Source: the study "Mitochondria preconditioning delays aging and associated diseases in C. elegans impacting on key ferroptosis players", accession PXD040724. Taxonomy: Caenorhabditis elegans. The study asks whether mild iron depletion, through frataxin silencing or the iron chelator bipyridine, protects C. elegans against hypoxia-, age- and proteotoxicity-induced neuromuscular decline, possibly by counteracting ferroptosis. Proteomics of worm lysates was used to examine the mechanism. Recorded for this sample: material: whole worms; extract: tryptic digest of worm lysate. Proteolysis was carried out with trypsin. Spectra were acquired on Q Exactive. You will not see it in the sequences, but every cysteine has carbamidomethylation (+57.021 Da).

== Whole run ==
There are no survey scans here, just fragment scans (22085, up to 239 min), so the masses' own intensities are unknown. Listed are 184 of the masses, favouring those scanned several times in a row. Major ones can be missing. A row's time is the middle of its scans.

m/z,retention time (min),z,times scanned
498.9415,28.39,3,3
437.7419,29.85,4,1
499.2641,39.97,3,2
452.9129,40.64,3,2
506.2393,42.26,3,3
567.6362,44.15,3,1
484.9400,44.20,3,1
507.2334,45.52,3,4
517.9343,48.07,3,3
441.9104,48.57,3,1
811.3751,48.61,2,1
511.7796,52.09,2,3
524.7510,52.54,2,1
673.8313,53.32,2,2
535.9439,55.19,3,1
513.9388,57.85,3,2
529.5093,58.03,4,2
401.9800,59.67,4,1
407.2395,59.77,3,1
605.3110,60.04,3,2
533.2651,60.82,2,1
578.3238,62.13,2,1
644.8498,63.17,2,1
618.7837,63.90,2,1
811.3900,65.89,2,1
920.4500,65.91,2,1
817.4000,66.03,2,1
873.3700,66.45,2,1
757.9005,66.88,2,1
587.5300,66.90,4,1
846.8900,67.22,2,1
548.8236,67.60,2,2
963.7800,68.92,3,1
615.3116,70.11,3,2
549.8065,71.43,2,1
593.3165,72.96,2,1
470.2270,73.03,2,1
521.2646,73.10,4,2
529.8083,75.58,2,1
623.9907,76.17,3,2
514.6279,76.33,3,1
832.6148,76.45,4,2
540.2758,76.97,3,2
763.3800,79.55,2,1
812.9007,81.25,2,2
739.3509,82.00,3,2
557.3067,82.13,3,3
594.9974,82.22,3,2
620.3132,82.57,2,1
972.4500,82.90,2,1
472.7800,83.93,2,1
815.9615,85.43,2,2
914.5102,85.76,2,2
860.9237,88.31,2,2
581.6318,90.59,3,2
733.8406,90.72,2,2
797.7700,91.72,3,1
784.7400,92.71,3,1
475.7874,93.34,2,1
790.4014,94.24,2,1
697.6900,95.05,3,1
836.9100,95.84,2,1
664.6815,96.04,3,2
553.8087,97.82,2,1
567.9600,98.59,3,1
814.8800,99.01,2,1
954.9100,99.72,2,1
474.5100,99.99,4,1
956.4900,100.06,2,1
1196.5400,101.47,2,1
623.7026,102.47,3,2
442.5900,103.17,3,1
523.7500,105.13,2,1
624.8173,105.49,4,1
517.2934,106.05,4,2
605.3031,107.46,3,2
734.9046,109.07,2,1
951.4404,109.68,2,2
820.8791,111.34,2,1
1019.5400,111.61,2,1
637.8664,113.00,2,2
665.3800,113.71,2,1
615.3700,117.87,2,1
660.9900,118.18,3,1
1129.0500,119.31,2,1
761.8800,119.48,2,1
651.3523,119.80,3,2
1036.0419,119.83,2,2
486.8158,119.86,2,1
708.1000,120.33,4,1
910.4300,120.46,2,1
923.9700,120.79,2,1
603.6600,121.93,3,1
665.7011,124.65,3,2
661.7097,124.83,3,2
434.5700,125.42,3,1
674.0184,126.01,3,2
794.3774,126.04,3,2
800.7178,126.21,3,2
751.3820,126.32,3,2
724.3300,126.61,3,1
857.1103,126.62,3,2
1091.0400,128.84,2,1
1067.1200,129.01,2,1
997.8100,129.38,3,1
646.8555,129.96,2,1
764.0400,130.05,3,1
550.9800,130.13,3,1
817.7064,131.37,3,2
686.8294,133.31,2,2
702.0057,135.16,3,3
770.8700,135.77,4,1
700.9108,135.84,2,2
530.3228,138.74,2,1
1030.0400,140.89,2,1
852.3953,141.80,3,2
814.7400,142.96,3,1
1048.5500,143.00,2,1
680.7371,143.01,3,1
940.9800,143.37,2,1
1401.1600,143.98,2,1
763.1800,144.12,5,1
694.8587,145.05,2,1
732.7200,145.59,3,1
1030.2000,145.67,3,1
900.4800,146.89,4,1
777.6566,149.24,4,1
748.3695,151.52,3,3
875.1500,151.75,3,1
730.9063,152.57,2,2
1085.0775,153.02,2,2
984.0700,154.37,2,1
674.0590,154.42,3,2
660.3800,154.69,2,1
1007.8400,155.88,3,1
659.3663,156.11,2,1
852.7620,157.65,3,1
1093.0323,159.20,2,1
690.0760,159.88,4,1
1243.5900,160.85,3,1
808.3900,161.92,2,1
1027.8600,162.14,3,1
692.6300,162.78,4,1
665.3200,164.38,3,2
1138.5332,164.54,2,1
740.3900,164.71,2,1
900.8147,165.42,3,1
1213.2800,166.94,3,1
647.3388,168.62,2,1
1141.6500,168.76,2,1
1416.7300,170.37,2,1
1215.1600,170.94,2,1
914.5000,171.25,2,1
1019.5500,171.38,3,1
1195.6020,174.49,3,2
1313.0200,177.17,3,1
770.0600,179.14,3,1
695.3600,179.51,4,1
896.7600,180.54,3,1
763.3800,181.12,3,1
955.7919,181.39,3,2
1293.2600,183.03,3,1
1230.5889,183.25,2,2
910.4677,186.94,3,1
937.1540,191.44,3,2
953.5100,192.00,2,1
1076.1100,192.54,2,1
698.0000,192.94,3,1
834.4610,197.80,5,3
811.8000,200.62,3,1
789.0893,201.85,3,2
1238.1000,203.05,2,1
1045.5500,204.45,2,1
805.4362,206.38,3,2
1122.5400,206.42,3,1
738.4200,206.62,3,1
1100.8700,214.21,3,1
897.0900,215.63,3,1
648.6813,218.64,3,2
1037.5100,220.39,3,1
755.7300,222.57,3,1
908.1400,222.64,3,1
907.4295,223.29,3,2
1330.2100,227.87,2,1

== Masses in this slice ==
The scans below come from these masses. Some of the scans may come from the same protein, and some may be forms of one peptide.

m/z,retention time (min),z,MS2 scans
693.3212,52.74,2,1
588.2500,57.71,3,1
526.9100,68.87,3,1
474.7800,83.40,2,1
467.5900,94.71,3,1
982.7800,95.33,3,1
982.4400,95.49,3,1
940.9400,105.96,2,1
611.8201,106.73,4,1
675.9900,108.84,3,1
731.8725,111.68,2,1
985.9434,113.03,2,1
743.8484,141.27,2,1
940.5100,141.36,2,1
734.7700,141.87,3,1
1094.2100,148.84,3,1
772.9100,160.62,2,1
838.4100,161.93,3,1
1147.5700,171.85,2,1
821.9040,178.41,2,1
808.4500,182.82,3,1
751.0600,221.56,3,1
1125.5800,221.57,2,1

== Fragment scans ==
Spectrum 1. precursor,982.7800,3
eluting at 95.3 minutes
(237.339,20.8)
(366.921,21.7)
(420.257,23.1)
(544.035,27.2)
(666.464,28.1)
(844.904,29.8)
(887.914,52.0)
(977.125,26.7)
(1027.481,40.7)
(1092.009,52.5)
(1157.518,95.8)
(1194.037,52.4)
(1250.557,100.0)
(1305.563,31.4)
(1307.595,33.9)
Top hit: GMGSLDAMEAHASSQDRYFTAESDQIK selected as M+1 (prob. 60%) or other (prob. 40%)
Identified fragments:
y15 2+: 887.914
y18 2+: 1027.481
y19 2+: 1092.009
y20 2+: 1157.518
y22 2+: 1250.557

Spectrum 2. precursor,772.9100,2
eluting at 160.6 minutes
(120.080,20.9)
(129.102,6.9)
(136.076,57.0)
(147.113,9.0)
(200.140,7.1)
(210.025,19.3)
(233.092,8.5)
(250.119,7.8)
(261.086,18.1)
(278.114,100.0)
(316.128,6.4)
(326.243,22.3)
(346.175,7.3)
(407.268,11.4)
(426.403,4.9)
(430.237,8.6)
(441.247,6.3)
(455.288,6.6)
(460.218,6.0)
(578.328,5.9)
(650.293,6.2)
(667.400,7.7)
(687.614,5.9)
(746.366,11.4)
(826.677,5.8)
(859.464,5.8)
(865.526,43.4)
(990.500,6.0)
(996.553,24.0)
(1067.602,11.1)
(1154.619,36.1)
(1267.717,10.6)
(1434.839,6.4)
Top hit: YNISAMPTFIFLK (prob. 99%)
Identified fragments:
immonium F: 120.080
y1-H2O: 129.102
immonium Y: 136.076
y1: 147.113
a2: 250.119
b2-NH3: 261.086
b2: 278.114
internal PTF: 346.175
y3: 407.268
b4-H2O: 460.218
y7: 865.526
y8: 996.553
y9: 1067.602
y10: 1154.619
y11: 1267.717

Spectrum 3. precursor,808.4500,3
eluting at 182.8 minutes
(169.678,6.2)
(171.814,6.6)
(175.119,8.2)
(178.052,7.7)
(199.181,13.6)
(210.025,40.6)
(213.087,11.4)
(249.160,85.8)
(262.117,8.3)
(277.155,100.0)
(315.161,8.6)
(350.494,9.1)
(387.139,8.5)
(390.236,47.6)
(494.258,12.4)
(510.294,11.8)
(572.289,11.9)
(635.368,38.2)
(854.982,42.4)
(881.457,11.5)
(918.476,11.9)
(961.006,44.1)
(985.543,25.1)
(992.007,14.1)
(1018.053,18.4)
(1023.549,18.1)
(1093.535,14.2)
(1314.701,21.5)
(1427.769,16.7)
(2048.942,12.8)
Top hit: YIILPDPLALDTLLIDDEPRK (prob. 90%)
Identified fragments:
internal PD: 213.087
a2: 249.160
b2: 277.155
b3: 390.236
internal PDPLA: 494.258
internal PLALD: 510.294
y15 2+: 854.982
y17 2+: 961.006
y8: 985.543
y11: 1314.701
y12: 1427.769

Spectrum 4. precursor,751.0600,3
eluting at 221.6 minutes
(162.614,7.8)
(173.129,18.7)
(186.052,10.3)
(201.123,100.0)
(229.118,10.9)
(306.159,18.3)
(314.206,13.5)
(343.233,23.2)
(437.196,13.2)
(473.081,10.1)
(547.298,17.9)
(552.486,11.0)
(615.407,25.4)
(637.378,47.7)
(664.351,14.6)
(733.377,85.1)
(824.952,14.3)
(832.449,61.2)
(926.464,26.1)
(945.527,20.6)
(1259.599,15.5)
Top hit: DIYDGNQTLTLALVWQLMR selected as M+1 (prob. 85%) or DIYDGN(+0.98)QTLTLALVWQLMR (prob. 5%)
The 1 Da shift has two readings: isotope or deamidation.
Identified fragments, taking the likeliest candidate:
a2: 201.123
b2: 229.118
y2: 306.159
y4: 547.298
y5: 733.377
y6: 832.449
y7: 945.527

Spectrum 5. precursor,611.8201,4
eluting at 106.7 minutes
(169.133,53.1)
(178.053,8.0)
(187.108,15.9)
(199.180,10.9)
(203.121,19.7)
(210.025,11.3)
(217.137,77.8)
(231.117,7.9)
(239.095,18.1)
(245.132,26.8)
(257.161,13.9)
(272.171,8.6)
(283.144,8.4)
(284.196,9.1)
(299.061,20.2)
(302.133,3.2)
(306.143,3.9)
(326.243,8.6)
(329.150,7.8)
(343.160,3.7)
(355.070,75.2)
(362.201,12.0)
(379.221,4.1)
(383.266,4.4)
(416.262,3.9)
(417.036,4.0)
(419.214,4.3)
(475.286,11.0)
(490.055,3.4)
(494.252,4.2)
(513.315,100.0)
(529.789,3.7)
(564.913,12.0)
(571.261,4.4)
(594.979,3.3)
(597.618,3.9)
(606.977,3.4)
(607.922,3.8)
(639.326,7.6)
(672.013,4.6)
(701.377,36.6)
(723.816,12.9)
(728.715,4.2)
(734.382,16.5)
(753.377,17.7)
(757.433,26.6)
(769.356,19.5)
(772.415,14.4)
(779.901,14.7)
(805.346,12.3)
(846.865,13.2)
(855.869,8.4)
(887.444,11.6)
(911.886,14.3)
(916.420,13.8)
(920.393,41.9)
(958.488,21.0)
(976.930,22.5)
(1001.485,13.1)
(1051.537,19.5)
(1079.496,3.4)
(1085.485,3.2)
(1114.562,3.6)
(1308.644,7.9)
Top hit: IMVSVDQLHLGHINDAPELSQK (prob. 99%)
Identified fragments:
a2: 217.137
b2: 245.132
y2-H2O: 257.161
internal SVD: 302.133
internal VDQ: 343.160
y3: 362.201
y4: 475.286
y18 3+: 672.013
y6: 701.377
y7: 772.415
y14 2+: 779.901
y8: 887.444
y9: 1001.485
y10: 1114.562
y12: 1308.644

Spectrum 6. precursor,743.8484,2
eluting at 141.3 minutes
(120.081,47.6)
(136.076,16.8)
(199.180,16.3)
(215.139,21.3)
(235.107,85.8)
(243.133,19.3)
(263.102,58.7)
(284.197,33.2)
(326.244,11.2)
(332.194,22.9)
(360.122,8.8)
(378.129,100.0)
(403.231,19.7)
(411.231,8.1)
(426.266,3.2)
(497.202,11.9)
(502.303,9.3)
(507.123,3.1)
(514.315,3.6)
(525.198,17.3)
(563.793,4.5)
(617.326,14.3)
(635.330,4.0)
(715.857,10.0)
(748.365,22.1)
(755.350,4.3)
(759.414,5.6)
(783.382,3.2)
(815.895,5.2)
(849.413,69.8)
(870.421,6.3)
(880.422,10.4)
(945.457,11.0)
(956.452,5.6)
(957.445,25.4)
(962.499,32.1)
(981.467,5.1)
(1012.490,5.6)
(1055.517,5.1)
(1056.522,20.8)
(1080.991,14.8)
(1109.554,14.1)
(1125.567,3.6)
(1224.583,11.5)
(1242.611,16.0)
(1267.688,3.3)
Top hit: DFDFITMDVAGQK (prob. 99%)
Identified fragments:
immonium F: 120.081
internal IT: 215.139
a2: 235.107
b2: 263.102
y3: 332.194
b3-H2O: 360.122
b3: 378.129
y4: 403.231
a4: 497.202
y5: 502.303
b4: 525.198
y6: 617.326
y7: 748.365
y8: 849.413
y9-NH3: 945.457
y9: 962.499
y10: 1109.554
y11: 1224.583

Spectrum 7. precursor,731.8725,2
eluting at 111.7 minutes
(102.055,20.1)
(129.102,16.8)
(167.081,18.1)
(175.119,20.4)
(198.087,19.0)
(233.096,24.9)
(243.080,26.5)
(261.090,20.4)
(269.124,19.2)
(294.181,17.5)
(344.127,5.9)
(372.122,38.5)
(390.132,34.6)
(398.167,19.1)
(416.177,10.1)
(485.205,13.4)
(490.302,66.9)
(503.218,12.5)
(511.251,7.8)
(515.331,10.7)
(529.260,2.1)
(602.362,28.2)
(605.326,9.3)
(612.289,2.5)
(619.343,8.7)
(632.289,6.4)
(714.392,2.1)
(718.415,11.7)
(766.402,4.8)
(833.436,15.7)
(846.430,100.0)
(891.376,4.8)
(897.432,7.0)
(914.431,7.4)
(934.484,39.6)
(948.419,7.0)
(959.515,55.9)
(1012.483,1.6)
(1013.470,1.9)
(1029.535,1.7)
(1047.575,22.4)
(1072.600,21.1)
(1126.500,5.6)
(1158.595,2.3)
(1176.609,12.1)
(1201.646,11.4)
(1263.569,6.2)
Top hit: GGTAELTDIDPVFK (prob. 99%)
Identified fragments:
immonium E: 102.055
y1-H2O: 129.102
b3-H2O: 198.087
b4-H2O: 269.124
y2: 294.181
b5-H2O: 398.167
b5: 416.177
y4: 490.302
b6-H2O: 511.251
b6: 529.260
y5: 605.326
b7-H2O: 612.289
y6: 718.415
y7: 833.436
y8: 934.484
y9: 1047.575
y10-H2O: 1158.595
y10: 1176.609

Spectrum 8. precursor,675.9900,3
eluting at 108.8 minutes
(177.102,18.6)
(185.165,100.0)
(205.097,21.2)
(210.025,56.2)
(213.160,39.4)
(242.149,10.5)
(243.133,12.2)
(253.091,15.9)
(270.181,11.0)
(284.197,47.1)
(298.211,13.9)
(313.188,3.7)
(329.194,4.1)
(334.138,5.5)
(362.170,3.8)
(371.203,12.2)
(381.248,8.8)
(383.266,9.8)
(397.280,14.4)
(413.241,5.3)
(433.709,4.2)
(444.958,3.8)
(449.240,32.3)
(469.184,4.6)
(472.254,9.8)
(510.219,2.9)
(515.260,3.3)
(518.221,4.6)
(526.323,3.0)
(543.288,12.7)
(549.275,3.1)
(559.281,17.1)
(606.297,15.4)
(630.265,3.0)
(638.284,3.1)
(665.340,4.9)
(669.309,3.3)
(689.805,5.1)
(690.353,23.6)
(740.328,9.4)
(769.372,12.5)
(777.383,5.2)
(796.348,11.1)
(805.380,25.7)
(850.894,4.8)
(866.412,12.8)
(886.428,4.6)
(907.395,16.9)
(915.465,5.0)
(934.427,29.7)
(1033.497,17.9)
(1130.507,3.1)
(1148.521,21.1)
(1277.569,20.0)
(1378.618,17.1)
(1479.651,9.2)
Top hit: unidentified

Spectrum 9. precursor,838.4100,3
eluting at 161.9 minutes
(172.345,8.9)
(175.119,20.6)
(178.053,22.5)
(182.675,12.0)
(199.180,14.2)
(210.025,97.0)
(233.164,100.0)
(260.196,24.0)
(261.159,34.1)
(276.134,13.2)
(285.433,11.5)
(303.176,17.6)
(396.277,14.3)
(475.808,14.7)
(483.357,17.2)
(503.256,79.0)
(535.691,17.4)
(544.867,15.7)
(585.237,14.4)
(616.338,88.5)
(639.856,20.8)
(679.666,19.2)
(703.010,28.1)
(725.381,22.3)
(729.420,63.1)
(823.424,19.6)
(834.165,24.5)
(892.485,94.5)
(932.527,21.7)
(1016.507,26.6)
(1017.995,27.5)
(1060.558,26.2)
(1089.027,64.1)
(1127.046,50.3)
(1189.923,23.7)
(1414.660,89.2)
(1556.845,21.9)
Top hit: FIYDTTDHVWNEVYLLAEQR selected as M+1 (prob. 80%) or FIYDTTDHVWN(+0.98)EVYLLAEQR (prob. 10%)
The 1 Da shift has two readings: isotope or deamidation.
Identified fragments, taking the likeliest candidate:
y1: 175.119
a2: 233.164
b2: 261.159
y2: 303.176
y4: 503.256
y5: 616.338
y6: 729.420
y7: 892.485

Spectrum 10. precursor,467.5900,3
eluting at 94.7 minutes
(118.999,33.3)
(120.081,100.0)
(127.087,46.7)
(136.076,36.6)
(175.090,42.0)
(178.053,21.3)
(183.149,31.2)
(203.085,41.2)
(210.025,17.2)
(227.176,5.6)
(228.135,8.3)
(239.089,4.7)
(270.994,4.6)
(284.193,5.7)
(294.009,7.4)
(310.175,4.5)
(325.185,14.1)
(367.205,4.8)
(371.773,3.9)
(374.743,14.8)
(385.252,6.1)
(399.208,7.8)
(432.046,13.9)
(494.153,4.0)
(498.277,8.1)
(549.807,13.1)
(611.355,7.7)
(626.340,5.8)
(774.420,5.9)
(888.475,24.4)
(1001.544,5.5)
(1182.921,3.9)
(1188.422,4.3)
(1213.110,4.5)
Top hit: AMVPLNYLVHSR selected as M+1 (prob. 99%)
Identified fragments:
immonium Y: 136.076
a2: 175.090
b2: 203.085
internal PLN: 325.185
b4: 399.208
y4: 498.277
y9 2+: 549.807
y5: 611.355
b6: 626.340
y6: 774.420
y7: 888.475
b9: 1001.544

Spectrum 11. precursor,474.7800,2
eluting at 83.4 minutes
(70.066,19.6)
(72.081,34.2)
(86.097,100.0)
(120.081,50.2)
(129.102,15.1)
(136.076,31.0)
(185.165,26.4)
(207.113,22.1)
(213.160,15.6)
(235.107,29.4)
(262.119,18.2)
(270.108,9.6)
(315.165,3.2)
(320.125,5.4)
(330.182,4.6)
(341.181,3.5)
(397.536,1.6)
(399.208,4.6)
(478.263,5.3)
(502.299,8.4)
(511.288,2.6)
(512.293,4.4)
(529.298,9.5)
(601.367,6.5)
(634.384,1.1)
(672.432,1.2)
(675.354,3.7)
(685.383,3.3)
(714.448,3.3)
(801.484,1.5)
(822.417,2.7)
Top hit: FSLVGIQGK (prob. 99%)
Identified fragments:
immonium V: 72.081
immonium L/I: 86.097
immonium F: 120.081
y1-H2O: 129.102
internal LV-CO: 185.165
a2: 207.113
internal LV: 213.160
b2: 235.107
y3-NH3: 315.165
b3-H2O: 330.182
y5: 502.299
y6: 601.367
y7: 714.448
y8: 801.484

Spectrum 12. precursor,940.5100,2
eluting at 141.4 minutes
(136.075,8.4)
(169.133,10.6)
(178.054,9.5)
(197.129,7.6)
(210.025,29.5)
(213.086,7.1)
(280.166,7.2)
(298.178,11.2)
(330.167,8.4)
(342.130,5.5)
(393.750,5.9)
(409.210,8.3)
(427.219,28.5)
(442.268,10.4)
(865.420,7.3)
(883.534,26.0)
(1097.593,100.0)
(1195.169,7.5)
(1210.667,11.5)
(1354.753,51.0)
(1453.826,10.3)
Top hit: PVTEVGSLPELNNILER (prob. 90%)
Identified fragments:
a2: 169.133
b2: 197.129
b3-H2O: 280.166
b3: 298.178
internal VTE: 330.167
b4-H2O: 409.210
b4: 427.219
y9: 1097.593
y10: 1210.667
y12: 1354.753
y13: 1453.826

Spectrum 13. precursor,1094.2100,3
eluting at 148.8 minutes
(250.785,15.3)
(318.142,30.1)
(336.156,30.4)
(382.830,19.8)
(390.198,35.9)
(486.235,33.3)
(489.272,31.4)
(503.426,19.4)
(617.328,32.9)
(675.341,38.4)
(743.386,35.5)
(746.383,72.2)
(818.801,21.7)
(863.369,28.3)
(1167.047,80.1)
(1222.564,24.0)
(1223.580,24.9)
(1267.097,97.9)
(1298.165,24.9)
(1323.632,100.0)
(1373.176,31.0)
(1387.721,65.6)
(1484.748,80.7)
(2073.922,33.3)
Top hit: AYTLSVLAQ(+0.98)CTQSGDSLPADKDIVAWVNEK (prob. 55%) or AYTLSVLAQCTQ(+0.98)SGDSLPADKDIVAWVNEK (prob. 10%) or other (prob. 35%)
Same sequence; the site is what is uncertain.
Identified fragments, taking the likeliest candidate:
b3-H2O: 318.142
b3: 336.156
y3: 390.198
y4: 489.272
b6-H2O: 617.328
y5: 675.341
y6: 746.383
y21 2+: 1167.047
y22-H2O 2+: 1222.564
y23 2+: 1267.097
y24 2+: 1323.632
y25 2+: 1373.176
y12: 1387.721

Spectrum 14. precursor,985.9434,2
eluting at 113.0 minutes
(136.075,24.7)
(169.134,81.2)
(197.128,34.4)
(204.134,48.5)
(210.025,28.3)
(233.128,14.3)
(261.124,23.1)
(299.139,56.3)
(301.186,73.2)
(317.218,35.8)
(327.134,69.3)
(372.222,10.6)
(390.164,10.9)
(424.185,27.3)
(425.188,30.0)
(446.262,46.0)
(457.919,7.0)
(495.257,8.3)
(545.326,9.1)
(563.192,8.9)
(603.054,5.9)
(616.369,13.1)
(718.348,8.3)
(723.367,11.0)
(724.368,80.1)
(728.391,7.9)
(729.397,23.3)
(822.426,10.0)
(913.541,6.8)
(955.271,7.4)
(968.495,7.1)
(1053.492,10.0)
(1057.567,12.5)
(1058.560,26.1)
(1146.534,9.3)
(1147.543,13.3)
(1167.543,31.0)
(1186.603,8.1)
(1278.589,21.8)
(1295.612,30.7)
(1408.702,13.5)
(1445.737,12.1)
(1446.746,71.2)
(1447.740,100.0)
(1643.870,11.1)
Top hit: GMMDQIQNCNYAVELGK (prob. 99%)
Identified fragments:
immonium Y: 136.075
y2: 204.134
y3: 317.218
y4: 446.262
y5: 545.326
b5: 563.192
y6: 616.369
y9: 1053.492
y10: 1167.543
y11-NH3: 1278.589
y11: 1295.612
y12: 1408.702
Looks chimeric with: YYPVPYESGLAGEGLAPGK, 2+, precursor 984.49. Ions: y3 301.186, b2 327.134, y4 372.222, b3 424.185, y8 728.391

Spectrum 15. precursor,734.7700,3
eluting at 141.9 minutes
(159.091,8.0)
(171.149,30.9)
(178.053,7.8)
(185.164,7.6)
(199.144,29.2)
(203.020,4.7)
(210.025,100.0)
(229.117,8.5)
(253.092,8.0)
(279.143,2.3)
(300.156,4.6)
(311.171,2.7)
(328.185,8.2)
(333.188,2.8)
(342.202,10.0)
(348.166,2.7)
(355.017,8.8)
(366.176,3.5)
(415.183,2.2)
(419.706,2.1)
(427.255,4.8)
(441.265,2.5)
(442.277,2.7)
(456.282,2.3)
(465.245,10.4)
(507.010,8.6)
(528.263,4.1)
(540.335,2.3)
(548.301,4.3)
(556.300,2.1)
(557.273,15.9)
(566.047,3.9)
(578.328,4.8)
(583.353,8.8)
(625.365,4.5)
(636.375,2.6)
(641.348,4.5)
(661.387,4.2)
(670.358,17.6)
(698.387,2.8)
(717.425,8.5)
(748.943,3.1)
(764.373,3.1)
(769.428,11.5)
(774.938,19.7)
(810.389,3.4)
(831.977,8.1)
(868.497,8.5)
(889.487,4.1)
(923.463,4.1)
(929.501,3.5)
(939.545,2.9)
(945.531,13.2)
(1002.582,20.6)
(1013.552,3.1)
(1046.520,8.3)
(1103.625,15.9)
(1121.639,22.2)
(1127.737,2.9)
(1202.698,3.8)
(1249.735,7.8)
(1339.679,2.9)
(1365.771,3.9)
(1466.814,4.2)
Top hit: VVLDLIDAIKPNVIDHSLVK selected as M+1 (prob. 99%)
Identified fragments:
a2: 171.149
b2: 199.144
internal IDA: 300.156
internal PNV: 311.171
internal VLD: 328.185
internal LDL: 342.202
internal IDH: 366.176
b4: 427.255
internal VIDH: 465.245
b5: 540.335
y5: 583.353
y11 2+: 625.365
y6: 698.387
y13 2+: 717.425
y14 2+: 774.938
y17 2+: 945.531
y10-H2O: 1103.625
y10: 1121.639
y11: 1249.735

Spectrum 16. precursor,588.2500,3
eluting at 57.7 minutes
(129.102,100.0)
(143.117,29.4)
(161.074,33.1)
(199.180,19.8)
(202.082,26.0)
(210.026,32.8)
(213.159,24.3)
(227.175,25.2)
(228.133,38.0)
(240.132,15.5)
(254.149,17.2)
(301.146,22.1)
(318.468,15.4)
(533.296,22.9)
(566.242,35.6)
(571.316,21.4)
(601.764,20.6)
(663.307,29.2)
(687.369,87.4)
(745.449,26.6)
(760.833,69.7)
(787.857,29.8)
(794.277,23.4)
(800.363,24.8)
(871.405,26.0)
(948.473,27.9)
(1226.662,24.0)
Top hit: GMGSLDAMEAHASSQDR (prob. 90%)
Identified fragments:
a2: 161.074
y10 2+: 566.242
y11 2+: 601.764
y6: 663.307
y15 2+: 787.857
y7: 800.363
y8: 871.405

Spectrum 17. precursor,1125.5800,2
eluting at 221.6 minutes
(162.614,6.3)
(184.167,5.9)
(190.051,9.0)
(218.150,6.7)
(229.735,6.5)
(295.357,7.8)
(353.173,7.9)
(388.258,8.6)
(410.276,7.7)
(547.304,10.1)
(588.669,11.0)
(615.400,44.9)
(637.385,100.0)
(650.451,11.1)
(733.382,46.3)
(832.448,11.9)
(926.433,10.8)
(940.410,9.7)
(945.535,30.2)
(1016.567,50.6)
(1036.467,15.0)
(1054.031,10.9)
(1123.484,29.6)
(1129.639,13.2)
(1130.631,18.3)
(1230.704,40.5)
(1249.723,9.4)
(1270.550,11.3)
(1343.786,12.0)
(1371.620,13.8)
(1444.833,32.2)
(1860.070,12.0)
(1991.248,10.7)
Top hit: DIYDGNQTLTLALVWQLMR (prob. 99%)
Identified fragments:
y4: 547.304
y5: 733.382
y6: 832.448
y7: 945.535
y8: 1016.567
y10: 1230.704
y11: 1343.786
y12: 1444.833

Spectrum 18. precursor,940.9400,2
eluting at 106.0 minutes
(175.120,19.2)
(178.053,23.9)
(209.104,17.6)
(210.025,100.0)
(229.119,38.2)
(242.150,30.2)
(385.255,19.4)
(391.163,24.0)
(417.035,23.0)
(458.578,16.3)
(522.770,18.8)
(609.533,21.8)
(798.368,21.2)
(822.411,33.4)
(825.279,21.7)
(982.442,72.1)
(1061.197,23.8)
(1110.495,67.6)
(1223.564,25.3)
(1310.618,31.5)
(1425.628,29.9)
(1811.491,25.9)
Top hit: DLVQDSLQCSSTCVIR (prob. 99%)
Identified fragments:
y1: 175.120
b2: 229.119
internal LQ: 242.150
y7: 822.411
y8: 982.442
y9: 1110.495
y10: 1223.564
y11: 1310.618
y12: 1425.628

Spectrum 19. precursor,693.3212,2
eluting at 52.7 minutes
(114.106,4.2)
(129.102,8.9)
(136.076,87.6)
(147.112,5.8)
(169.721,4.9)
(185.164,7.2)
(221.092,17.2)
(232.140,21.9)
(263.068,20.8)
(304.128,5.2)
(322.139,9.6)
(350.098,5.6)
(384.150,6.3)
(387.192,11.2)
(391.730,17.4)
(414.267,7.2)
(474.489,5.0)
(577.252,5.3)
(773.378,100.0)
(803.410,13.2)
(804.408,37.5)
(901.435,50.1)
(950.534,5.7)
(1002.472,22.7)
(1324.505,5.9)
Top hit: YGYTGAPVTEDGR (prob. 99%)
Identified fragments:
immonium Y: 136.076
b2: 221.092
y2: 232.140
internal GYT-H2O: 304.128
internal GYT: 322.139
b3: 384.150
y7 2+: 387.192
y5: 577.252
y7: 773.378
y9: 901.435
y10: 1002.472

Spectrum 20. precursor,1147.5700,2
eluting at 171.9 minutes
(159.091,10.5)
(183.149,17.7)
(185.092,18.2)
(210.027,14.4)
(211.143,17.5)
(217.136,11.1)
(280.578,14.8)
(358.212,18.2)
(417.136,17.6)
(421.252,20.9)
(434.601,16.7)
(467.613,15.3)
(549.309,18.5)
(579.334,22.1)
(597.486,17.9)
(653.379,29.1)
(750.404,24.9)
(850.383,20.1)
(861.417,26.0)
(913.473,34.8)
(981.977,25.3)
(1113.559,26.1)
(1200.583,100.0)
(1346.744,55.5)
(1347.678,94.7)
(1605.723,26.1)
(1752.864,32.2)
Top hit: MISPIFEQFSAEYGNATFLK selected as M+1 (prob. 50%) or MISPIFEQ(+0.98)FSAEYGNATFLK (prob. 40%)
The 1 Da shift has two readings: isotope or deamidation.
Identified fragments, taking the likeliest candidate:
a2: 217.136
internal PIF: 358.212
y7: 750.404
y8: 913.473
y10: 1113.559
y11: 1200.583
y12: 1347.678

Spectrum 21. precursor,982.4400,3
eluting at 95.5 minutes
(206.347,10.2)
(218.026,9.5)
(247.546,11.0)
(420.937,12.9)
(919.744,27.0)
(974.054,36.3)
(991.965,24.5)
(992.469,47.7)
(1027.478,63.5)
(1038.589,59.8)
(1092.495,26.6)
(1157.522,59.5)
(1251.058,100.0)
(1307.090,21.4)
Top hit: GMGSLDAMEAHASSQDRYFTAESDQIK (prob. 60%) or other (prob. 40%)
Identified fragments:
y17 2+: 991.965
y17 2+ isotope: 992.469
y18 2+: 1027.478
y20 2+: 1157.522
y23 2+: 1307.090

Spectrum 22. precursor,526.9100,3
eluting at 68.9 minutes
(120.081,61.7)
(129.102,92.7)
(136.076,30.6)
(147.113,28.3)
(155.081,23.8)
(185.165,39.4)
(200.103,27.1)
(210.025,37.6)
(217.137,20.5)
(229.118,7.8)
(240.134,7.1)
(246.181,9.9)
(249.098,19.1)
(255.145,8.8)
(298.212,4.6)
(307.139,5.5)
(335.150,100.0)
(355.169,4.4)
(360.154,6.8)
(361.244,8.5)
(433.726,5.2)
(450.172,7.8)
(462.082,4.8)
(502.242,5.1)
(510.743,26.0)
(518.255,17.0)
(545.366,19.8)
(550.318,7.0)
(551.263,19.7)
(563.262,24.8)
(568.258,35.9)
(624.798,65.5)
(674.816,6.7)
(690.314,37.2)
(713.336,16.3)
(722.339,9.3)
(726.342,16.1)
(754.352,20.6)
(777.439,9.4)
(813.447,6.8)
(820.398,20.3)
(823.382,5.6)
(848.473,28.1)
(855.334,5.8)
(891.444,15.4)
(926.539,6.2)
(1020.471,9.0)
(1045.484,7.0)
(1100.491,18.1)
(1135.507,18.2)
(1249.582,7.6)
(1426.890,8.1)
Top hit: AGAMLDEAEKLDCR (prob. 90%)
Identified fragments:
b3: 200.103
y2: 335.150
y3: 450.172
y8 2+: 510.743
y4: 563.262
y9 2+: 568.258
y10 2+: 624.798
y11 2+: 690.314
y13 2+: 754.352
y6: 820.398
y7: 891.444
y8: 1020.471
y9: 1135.507

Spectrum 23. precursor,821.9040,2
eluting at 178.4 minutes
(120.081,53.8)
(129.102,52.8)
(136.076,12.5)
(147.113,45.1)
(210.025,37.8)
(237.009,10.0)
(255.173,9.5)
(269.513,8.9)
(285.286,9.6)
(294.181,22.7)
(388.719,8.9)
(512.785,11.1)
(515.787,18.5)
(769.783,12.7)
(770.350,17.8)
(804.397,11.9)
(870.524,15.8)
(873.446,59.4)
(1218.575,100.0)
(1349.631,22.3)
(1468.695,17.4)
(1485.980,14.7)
Top hit: (+42.01)-TTLRPFDVMDMFK (prob. 90%)
Identified fragments:
immonium F: 120.081
y1-H2O: 129.102
y1: 147.113
y2: 294.181
y6: 770.350
b7: 873.446
b10: 1218.575
b11: 1349.631

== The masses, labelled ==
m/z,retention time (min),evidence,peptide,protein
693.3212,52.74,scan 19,YGYTGAPVTEDGR,T22D1.3
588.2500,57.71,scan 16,GMGSLDAMEAHASSQDR,T22D1.3
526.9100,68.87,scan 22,AGAMLDEAEKLDCR,plst-1
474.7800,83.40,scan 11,FSLVGIQGK,plst-1
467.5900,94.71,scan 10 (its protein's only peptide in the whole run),AMVPLNYLVHSR selected as M+1,natb-1 (rests on one peptide)
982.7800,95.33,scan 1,GMGSLDAMEAHASSQDRYFTAESDQIK selected as M+1 (uncertain),"T22D1.3, if the peptide is right"
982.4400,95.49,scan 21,GMGSLDAMEAHASSQDRYFTAESDQIK (uncertain),"T22D1.3, if the peptide is right"
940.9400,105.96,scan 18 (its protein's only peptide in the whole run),DLVQDSLQCSSTCVIR,anat-1 (rests on one peptide)
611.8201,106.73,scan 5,IMVSVDQLHLGHINDAPELSQK,T22D1.3
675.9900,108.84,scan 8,unknown,-
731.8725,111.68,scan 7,GGTAELTDIDPVFK,ttr-45
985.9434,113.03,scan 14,GMMDQIQNCNYAVELGK,plst-1
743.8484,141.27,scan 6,DFDFITMDVAGQK,T22D1.3
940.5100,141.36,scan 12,PVTEVGSLPELNNILER,png-1
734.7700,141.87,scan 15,VVLDLIDAIKPNVIDHSLVK selected as M+1,plst-1
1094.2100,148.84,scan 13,AYTLSVLAQ(+0.98)CTQSGDSLPADKDIVAWVNEK (uncertain),"plst-1, if the peptide is right"
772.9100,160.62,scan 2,YNISAMPTFIFLK,png-1
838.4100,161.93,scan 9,FIYDTTDHVWNEVYLLAEQR selected as M+1 (uncertain),png-1
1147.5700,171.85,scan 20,MISPIFEQFSAEYGNATFLK selected as M+1 (uncertain),png-1
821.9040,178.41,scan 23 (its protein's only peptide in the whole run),(+42.01)-TTLRPFDVMDMFK,natb-1 (rests on one peptide)
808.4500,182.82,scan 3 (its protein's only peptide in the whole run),YIILPDPLALDTLLIDDEPRK,snr-3 (rests on one peptide)
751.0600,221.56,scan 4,DIYDGNQTLTLALVWQLMR selected as M+1,plst-1
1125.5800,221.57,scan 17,DIYDGNQTLTLALVWQLMR,plst-1

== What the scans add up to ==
- Scans 2, 9, 12 and 20: 4 peptides of Peptide-N(4)-(N-acetyl-beta-glucosaminyl)asparagine amidase (png-1, Q9TW67). These scans cover residues 2-18, 39-58, 71-83 and 271-290 of its 606 residues.
- Scans 4, 11, 14, 15, 17 and 22: 5 peptides of Calponin-homology (CH) domain-containing protein (plst-1, U4PMA7). These scans cover residues 58-71, 178-194, 198-225 and 278-297 of its 370 residues. Scan 13 may belong here too.
- Scans 5, 6, 16 and 19: 4 peptides of Inosine-5'-monophosphate dehydrogenase (T22D1.3, Q9GZH3). These scans cover residues 140-152, 165-177, 196-217 and 432-448 of its 534 residues. Scans 1 and 21 may belong here too.
- Scans 10 and 23: 2 peptides of N-alpha-acetyltransferase 20 (natb-1, Q965S3). These scans cover residues 2-14 and 159-170 of its 173 residues.